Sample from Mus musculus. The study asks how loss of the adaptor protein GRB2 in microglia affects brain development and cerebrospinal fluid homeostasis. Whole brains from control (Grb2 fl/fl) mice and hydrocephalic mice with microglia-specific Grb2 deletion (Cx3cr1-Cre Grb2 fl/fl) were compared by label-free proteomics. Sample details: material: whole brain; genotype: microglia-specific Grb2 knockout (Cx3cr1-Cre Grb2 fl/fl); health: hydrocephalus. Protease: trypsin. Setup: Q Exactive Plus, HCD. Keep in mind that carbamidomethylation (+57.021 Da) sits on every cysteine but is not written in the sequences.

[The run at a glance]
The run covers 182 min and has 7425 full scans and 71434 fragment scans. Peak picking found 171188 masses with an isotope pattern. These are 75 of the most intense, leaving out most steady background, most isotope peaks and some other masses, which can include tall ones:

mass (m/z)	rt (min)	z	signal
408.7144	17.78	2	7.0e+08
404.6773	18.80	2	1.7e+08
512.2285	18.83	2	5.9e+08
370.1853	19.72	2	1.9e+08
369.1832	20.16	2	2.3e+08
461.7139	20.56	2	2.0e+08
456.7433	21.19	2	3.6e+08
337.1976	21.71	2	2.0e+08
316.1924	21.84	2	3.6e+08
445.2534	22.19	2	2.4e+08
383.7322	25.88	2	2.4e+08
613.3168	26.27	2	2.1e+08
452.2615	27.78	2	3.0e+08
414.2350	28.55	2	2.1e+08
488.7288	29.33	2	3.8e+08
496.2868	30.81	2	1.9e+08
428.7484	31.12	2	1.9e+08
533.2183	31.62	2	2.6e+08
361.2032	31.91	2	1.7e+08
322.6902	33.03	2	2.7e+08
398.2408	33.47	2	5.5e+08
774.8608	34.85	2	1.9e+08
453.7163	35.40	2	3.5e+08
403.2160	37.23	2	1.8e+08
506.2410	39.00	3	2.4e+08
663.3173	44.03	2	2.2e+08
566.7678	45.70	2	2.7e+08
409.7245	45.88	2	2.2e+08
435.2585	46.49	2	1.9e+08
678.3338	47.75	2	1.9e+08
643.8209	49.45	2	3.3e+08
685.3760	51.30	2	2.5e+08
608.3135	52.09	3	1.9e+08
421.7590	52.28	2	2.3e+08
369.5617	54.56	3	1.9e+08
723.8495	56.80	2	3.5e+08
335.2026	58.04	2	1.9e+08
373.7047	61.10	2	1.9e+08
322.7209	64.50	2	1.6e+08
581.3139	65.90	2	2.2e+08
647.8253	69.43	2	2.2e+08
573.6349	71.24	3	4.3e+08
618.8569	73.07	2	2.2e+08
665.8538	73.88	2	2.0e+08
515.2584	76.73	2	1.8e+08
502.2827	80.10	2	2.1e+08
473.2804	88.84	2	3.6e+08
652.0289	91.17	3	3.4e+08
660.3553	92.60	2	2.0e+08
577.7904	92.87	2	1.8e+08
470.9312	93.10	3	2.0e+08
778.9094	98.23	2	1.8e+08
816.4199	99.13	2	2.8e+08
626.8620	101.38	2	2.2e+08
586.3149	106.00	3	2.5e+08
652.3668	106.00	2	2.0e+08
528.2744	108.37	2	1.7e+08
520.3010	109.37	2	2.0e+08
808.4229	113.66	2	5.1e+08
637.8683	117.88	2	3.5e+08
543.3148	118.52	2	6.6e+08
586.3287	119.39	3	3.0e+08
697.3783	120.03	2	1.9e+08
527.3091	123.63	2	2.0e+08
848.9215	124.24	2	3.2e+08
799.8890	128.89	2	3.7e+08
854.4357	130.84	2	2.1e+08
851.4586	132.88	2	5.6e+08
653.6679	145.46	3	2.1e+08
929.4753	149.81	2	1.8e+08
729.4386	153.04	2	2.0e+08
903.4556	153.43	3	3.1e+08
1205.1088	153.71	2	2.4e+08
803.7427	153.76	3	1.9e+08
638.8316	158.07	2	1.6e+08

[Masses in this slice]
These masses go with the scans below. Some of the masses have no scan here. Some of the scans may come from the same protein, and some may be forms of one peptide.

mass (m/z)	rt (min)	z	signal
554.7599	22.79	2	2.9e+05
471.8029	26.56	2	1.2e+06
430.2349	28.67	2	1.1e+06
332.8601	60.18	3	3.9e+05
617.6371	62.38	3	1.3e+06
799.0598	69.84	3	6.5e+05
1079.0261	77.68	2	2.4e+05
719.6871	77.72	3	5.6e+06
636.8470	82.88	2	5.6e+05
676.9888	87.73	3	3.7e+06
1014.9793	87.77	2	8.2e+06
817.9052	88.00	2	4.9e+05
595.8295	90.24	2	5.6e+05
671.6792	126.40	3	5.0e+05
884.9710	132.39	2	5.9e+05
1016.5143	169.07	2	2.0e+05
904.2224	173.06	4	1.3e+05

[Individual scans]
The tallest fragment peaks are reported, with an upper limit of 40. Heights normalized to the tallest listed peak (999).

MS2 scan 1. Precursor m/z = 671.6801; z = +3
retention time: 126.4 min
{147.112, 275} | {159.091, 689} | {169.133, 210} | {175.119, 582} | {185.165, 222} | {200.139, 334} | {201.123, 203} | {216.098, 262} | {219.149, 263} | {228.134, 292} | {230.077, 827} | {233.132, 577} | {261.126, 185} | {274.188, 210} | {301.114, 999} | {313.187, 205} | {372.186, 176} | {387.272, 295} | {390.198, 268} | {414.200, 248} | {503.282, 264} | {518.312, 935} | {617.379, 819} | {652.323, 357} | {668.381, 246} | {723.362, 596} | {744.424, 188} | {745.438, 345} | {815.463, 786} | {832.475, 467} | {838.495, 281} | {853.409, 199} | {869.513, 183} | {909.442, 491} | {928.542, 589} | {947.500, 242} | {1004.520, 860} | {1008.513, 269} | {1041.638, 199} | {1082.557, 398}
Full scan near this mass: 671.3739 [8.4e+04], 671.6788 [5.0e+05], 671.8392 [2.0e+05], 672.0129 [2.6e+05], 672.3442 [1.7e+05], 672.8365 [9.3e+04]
Assigned peaks:
- y1, 175.119
- y2, 274.188
- y3, 387.272
- y4, 518.312
- y5, 617.379
- y6, 745.438
- y7, 832.475
- y8, 947.500
- y9, 1004.520
- b6, 652.323
- b7, 723.362
- b8, 909.442
- b9, 1008.513
- QV-CO internal, 200.139
- SQ internal, 216.098
- QV internal, 228.134
- imm W, 159.091
Interpretation: GNMLHVAWVGDSQVMLVR as its M+1 isotope (very high)

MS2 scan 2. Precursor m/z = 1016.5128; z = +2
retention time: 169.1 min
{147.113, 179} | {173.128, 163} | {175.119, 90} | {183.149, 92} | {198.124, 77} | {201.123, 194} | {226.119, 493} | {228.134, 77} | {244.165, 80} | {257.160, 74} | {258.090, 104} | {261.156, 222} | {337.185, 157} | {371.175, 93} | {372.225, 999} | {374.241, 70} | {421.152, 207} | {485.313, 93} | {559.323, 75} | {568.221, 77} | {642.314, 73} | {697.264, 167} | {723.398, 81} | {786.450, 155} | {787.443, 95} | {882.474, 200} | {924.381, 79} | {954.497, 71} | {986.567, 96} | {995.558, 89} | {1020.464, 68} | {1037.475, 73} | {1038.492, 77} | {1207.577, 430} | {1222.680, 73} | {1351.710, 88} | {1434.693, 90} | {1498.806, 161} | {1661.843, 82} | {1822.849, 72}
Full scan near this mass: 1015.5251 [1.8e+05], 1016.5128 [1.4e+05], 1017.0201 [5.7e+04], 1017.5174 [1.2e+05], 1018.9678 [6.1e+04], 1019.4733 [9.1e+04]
Assigned peaks:
- y1, 147.113
- y3, 372.225
- y4, 485.313
- y7, 882.474
- y8, 995.558
- y10, 1222.680
- y11, 1351.710
- y12, 1498.806
- y13, 1661.843
- b3, 371.175
- b7, 924.381
- b8, 1037.475
- y2-H2O, 257.160
- b8-NH3, 1020.464
- a2, 183.149
- PCY internal, 421.152
- PCYF internal, 568.221
- PCYFE internal, 697.264
Interpretation: LPCYFENLLSYFLPQK (very high)

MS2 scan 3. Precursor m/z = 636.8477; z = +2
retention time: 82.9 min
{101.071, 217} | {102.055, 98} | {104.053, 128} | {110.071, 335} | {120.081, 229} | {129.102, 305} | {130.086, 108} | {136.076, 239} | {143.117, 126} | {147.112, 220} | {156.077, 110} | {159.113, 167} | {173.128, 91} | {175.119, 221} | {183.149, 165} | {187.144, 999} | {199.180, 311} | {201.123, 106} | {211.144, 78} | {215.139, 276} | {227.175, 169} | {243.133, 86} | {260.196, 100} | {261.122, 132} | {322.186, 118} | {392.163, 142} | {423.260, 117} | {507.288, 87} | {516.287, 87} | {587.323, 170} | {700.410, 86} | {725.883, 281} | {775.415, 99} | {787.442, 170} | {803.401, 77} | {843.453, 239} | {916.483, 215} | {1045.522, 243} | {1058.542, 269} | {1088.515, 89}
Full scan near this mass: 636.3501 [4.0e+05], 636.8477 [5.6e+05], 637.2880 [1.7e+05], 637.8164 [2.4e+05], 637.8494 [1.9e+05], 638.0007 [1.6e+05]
Assigned peaks:
- y1, 147.112
- y2, 260.196
- y3, 423.260
- y7, 843.453
- y9, 1058.542
- b2, 215.139
- y1-H2O, 129.102
- y1-NH3, 130.086
- a2, 187.144
- imm Q, 101.071
- imm Y, 136.076
Interpretation: TLSQGSYLYLK (very high)

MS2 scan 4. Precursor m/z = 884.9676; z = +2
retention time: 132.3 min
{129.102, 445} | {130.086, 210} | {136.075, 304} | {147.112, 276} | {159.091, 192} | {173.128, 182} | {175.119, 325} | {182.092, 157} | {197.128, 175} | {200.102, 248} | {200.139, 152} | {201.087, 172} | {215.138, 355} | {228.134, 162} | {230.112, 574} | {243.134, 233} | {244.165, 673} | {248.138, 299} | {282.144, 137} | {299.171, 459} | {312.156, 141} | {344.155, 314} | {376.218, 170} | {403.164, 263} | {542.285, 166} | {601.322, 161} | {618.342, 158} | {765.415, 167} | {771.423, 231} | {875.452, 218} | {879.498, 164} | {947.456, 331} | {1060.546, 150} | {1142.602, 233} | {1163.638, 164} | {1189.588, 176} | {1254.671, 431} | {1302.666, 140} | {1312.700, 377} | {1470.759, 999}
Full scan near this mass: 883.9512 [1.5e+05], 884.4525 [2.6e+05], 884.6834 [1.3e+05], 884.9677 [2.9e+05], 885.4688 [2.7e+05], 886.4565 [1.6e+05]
Assigned peaks:
- y1, 175.119
- y8, 947.456
- y9, 1060.546
- y10, 1189.588
- y11, 1302.666
- y13, 1470.759
- b2, 200.102
- b3, 299.171
- b9, 879.498
- b2-H2O, 182.092
- b3-NH3, 282.144
- GTA internal, 230.112
- imm W, 159.091
Interpretation: QAVPALELGTAWEEVR (very high)

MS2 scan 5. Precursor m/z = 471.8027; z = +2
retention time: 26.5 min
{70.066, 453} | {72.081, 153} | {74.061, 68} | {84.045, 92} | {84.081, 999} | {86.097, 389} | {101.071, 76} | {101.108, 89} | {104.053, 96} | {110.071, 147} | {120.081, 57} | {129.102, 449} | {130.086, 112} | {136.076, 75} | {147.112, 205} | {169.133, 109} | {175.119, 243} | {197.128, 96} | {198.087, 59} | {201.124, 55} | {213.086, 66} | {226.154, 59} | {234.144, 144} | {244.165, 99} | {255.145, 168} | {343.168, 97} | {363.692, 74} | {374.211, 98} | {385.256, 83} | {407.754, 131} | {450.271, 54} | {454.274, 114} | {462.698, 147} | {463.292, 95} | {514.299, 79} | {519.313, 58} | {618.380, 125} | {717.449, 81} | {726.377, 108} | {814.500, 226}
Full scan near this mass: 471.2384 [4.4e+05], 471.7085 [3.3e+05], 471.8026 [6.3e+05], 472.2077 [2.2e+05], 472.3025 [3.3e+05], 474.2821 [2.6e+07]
Assigned peaks:
- y1, 147.112
- y2, 234.144
- y5, 519.313
- y6, 618.380
- y7, 717.449
- y8, 814.500
- y8++, 407.754
- b2, 226.154
- y1-H2O, 129.102
- y1-NH3, 130.086
- a1, 101.108
- prec-NH3++, 463.292
- imm P, 70.066
- imm V, 72.081
- imm T, 74.061
- imm K-NH3, 84.081
- imm L/I, 86.097
Interpretation: KPVVATISK (very high)

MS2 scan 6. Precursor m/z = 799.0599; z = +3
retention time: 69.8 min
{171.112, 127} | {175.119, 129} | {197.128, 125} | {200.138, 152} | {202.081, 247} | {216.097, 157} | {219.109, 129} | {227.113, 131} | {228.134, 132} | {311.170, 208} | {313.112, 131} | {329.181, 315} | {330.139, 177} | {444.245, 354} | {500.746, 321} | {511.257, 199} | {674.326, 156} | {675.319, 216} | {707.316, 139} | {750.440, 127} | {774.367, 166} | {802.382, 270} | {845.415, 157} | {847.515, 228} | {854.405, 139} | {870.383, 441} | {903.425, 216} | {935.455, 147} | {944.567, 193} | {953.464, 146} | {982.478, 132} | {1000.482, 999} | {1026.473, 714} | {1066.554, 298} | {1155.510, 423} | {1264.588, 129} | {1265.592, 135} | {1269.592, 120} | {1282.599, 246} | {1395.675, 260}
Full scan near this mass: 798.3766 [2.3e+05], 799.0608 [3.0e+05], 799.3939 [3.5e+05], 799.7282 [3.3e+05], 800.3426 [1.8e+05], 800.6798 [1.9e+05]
Assigned peaks:
- y2, 227.113
- y5, 511.257
- y6, 674.326
- y8, 802.382
- y9, 903.425
- y10, 1000.482
- y10++, 500.746
- b2, 202.081
- b3, 330.139
- b13, 1282.599
- b14, 1395.675
- y4-NH3++, 219.109
- y10-H2O, 982.478
- b3-NH3, 313.112
- b13-H2O, 1264.588
- AV internal, 171.112
- QV-CO internal, 200.138
- QV internal, 228.134
- b13-H2O isotope, 1265.592
Interpretation: SNQPSSAVHSSTVIPTGAYGQVAH (high)

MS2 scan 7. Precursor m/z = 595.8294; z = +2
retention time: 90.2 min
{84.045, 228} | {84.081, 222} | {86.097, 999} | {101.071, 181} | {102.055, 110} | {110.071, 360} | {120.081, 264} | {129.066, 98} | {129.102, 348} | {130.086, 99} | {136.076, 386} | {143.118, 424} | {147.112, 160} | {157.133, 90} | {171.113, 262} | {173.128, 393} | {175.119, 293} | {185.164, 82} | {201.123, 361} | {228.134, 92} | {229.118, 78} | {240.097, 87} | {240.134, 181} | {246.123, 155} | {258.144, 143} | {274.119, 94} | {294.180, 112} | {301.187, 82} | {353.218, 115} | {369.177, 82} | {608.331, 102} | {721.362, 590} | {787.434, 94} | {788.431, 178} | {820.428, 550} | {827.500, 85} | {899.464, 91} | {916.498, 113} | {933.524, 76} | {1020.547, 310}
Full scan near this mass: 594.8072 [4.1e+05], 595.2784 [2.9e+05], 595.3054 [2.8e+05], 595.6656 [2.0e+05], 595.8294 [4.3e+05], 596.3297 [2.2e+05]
Assigned peaks:
- y1, 175.119
- y6, 721.362
- y7, 820.428
- y9, 1020.547
- b2, 171.113
- b3, 258.144
- b3-H2O, 240.134
- b4-H2O, 353.218
- a2, 143.118
- SI-CO internal, 173.128
- SI internal, 201.123
- EV internal, 229.118
- imm E-H2O, 84.045
- imm L/I, 86.097
- imm E, 102.055
- imm F, 120.081
Interpretation: AVSIVGNEVFR (very high)

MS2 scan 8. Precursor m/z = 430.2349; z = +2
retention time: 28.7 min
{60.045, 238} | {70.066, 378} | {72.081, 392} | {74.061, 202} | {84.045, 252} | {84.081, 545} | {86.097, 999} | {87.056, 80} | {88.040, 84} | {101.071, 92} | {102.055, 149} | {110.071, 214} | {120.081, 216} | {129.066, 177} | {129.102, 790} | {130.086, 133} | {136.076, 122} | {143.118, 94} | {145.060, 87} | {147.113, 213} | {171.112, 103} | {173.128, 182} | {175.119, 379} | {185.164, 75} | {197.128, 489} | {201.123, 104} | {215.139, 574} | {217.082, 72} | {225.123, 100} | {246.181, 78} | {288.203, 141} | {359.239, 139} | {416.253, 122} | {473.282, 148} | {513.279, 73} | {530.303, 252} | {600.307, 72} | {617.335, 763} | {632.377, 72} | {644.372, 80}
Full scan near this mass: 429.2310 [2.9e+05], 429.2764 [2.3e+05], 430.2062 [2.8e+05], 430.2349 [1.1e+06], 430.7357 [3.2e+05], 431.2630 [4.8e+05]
Assigned peaks:
- y1, 175.119
- y2, 288.203
- y3, 359.239
- y4, 473.282
- y5, 530.303
- y6, 617.335
- y5-NH3, 513.279
- y6-NH3, 600.307
- b2-H2O, 225.123
- a1, 102.055
- a2, 215.139
- imm S, 60.045
- imm E-H2O, 84.045
- imm L/I, 86.097
- imm N, 87.056
Interpretation: EISGNALR (very high)

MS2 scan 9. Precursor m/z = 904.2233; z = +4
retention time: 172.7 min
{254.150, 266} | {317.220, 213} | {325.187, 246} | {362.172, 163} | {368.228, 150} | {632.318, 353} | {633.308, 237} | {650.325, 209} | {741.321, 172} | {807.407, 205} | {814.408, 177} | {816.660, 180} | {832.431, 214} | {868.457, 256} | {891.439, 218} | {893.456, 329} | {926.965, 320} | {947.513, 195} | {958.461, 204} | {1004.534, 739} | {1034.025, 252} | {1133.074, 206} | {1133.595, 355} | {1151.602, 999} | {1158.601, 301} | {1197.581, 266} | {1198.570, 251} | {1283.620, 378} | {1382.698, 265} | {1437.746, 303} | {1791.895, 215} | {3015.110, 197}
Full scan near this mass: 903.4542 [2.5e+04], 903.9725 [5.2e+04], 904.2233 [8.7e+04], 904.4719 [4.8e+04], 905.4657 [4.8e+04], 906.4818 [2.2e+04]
Assigned peaks: no assignments
Interpretation: unidentified

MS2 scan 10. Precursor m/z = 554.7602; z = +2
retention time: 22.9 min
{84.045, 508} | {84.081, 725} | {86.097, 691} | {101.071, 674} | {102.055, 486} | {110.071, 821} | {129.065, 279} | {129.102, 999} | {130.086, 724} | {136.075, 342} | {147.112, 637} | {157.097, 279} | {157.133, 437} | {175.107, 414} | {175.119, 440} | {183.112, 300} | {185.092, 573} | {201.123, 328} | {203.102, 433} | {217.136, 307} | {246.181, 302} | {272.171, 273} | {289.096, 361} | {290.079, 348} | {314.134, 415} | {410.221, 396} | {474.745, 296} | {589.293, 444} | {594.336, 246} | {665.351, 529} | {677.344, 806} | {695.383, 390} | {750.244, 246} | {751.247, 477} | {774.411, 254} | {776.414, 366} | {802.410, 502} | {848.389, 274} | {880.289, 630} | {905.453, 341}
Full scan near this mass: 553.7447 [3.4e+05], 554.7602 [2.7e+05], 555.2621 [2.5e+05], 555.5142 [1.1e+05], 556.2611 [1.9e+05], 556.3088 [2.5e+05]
Assigned peaks:
- b5, 665.351
- b6, 802.410
- y2-H2O, 289.096
- y2-NH3, 290.079
- a6, 774.411
- imm Q-NH3, 84.045
- imm Q, 101.071
- imm H, 110.071
Interpretation: RPWPQHQC (low)

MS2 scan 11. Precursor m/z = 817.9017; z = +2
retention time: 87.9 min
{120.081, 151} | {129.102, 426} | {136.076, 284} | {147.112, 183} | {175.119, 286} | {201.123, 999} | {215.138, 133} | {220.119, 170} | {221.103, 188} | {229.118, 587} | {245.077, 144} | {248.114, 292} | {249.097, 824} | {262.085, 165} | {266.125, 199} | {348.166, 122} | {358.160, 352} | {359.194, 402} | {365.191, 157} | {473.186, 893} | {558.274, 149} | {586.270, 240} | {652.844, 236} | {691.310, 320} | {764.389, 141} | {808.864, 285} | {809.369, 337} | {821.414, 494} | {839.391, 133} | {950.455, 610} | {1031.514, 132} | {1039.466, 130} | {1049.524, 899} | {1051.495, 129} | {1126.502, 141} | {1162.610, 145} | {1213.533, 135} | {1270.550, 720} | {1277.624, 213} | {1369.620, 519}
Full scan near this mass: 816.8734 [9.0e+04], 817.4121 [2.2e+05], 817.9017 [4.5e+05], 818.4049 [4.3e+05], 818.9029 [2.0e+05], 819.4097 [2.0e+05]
Assigned peaks:
- y1, 147.112
- y3, 359.194
- y7, 764.389
- y8, 821.414
- y9, 950.455
- y10, 1049.524
- y11, 1162.610
- y12, 1277.624
- b2, 229.118
- b3, 358.160
- b4, 473.186
- b5, 586.270
- y1-H2O, 129.102
- y10-H2O, 1031.514
- a2, 201.123
- a5, 558.274
- ED internal, 245.077
- imm Y, 136.076
Interpretation: DLEDIVEGGGYKPDK (very high)

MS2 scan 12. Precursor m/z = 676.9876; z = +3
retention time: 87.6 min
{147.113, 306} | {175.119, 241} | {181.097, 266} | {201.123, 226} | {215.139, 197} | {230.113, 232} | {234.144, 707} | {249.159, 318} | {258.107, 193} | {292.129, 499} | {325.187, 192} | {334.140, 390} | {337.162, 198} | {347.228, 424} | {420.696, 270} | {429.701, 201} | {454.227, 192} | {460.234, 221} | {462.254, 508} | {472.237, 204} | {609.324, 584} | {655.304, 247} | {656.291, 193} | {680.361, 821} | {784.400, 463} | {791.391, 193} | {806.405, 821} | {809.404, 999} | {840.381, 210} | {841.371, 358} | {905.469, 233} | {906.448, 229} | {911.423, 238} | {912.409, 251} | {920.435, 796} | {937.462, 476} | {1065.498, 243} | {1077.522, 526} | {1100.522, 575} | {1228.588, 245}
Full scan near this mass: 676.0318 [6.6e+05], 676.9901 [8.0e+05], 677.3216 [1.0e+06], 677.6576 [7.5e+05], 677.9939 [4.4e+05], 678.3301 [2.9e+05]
Assigned peaks:
- y1, 147.113
- y2, 234.144
- y3, 347.228
- y4, 462.254
- y5, 609.324
- y6, 680.361
- y7, 809.404
- y8, 937.462
- y9, 1100.522
- y11, 1228.588
- b2, 230.113
- b4, 472.237
- y7-H2O, 791.391
- y8-NH3, 920.435
- y8-H2O++, 460.234
- b3-H2O, 325.187
- b4-H2O, 454.227
- b6-H2O, 655.304
- b6-NH3, 656.291
- b8-H2O, 840.381
- b8-NH3, 841.371
- b9-H2O, 911.423
- b9-NH3, 912.409
- IS internal, 201.123
- TI internal, 215.139
- QE internal, 258.107
- YQ internal, 292.129
- AFD internal, 334.140
Interpretation: QTIENSQGAYQEAFDISK (very high)

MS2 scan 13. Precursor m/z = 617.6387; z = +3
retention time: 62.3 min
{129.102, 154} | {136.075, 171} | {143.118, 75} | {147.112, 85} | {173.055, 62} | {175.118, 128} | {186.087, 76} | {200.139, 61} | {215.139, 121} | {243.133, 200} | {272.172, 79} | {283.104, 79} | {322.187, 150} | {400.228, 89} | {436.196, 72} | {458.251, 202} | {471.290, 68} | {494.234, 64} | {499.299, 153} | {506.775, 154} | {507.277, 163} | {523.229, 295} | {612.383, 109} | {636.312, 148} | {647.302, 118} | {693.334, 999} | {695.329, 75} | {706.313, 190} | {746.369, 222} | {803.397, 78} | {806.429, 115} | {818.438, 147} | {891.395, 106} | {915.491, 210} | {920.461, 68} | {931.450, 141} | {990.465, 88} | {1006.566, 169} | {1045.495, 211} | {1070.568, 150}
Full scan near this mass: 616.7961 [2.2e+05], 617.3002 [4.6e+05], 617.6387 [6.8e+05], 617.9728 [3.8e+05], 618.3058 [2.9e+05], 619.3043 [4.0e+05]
Assigned peaks:
- y1, 175.118
- y3, 436.196
- y4, 523.229
- y5, 636.312
- y6, 693.334
- y8, 920.461
- b5, 647.302
- b6, 746.369
- b7, 803.397
- b8, 931.450
- b9, 1045.495
- GQ internal, 186.087
- imm Y, 136.075
Interpretation: KPEEYVGQNIGLSTCR (very high)

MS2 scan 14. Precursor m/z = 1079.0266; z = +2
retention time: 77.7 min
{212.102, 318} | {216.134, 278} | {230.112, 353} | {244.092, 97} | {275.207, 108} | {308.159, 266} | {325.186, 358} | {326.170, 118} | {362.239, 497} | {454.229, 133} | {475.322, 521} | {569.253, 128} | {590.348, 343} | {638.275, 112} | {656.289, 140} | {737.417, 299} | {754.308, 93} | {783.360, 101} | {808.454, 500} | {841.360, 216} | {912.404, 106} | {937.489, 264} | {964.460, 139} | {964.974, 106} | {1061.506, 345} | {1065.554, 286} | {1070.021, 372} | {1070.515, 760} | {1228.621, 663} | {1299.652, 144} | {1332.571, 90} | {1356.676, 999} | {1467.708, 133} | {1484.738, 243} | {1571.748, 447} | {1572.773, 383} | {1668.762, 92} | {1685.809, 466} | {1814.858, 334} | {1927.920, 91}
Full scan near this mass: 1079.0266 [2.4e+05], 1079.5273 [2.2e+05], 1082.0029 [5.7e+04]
Against scan 12, the neutral mass is about 128.10 Da heavier. The peaks in common include scan 12's b2. Moved by the same mass: that scan's y1 to 275.207 (y2 here), y2 to 362.239 (y3 here), y3 to 475.322 (y4 here), y4 to 590.348 (y5 here), y5 to 737.417 (y6 here).
Assigned peaks:
- y2, 275.207
- y3, 362.239
- y4, 475.322
- y5, 590.348
- y6, 737.417
- y7, 808.454
- y8, 937.489
- y9, 1065.554
- y10, 1228.621
- y11, 1299.652
- y12, 1356.676
- y13, 1484.738
- y14, 1571.748
- y15, 1685.809
- y16, 1814.858
- y17, 1927.920
- y17++, 964.460
- b2, 230.112
- y13-NH3, 1467.708
- y15-NH3, 1668.762
- b2-H2O, 212.102
- b3-H2O, 325.186
- b3-NH3, 326.170
- b4-H2O, 454.229
- b5-NH3, 569.253
- b6-NH3, 656.289
- b7-H2O, 783.360
- b8-NH3, 841.360
- b9-NH3, 912.404
- b12-NH3, 1332.571
- prec-H2O++, 1070.021
- prec-NH3++, 1070.515
- SK internal, 216.134
- EN internal, 244.092
Interpretation: QTIENSQGAYQEAFDISKK (very high)

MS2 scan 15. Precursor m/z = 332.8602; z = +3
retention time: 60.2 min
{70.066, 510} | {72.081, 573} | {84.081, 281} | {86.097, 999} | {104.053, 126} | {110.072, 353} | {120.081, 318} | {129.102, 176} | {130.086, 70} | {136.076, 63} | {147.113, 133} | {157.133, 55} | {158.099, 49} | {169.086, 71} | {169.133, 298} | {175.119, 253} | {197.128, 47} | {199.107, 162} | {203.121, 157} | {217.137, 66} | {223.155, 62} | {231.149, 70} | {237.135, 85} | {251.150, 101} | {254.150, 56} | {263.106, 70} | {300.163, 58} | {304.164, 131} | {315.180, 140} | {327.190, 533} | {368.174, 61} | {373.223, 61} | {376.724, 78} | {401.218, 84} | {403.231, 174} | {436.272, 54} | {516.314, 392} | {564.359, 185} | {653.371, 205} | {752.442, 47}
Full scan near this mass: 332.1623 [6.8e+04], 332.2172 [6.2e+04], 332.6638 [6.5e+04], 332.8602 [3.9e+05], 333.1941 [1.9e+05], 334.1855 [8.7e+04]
Assigned peaks:
- y1, 175.119
- y2, 304.164
- y3, 403.231
- y4, 516.314
- y5, 653.371
- y5++, 327.190
- y6, 752.442
- y6++, 376.724
- a2, 217.137
- HL-CO internal, 223.155
- VH internal, 237.135
- HL internal, 251.150
- MVH internal, 368.174
- imm V, 72.081
- imm L/I, 86.097
- imm M, 104.053
- imm H, 110.072
Interpretation: LMVHLVER (very high)

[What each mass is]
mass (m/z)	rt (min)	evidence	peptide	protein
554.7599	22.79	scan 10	RPWPQHQC (only a guess)	Ppm1e, if the peptide is right
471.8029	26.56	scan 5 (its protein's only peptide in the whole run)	KPVVATISK	Slc7a11 (rests on one peptide)
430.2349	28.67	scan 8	EISGNALR	Grin1
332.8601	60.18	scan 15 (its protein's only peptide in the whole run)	LMVHLVER	Stk25 (rests on one peptide)
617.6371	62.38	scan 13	KPEEYVGQNIGLSTCR	Nmral1
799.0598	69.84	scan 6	SNQPSSAVHSSTVIPTGAYGQVAH	Tanc2
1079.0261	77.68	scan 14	QTIENSQGAYQEAFDISKK	Ywhaq
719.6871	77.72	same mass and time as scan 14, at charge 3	QTIENSQGAYQEAFDISKK	Ywhaq
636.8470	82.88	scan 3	TLSQGSYLYLK	Tanc2
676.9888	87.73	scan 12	QTIENSQGAYQEAFDISK	Ywhaq
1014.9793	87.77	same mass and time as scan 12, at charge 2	QTIENSQGAYQEAFDISK	Ywhaq
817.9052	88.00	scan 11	DLEDIVEGGGYKPDK	Cd99l2
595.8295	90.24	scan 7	AVSIVGNEVFR	Vps13c
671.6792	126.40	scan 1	GNMLHVAWVGDSQVMLVR as its M+1 isotope	Ppm1e
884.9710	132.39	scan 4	QAVPALELGTAWEEVR	Prpf40b
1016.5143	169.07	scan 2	LPCYFENLLSYFLPQK	Nmral1
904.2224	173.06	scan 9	no label	-

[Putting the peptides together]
- Scans 2 and 13: 2 peptides of NmrA-like family domain-containing protein 1 (Nmral1, Q8K2T1). These scans cover residues 162-177 and 213-228 of its 309 residues.
- Scans 3 and 6: 2 peptides of Protein TANC2 (Tanc2, A2A690). These scans cover residues 648-658 and 1619-1642 of its 1994 residues.
- Scans 12 and 14: 2 peptides of 14-3-3 protein theta (Ywhaq, P68254). These scans cover residues 140-158 of its 245 residues.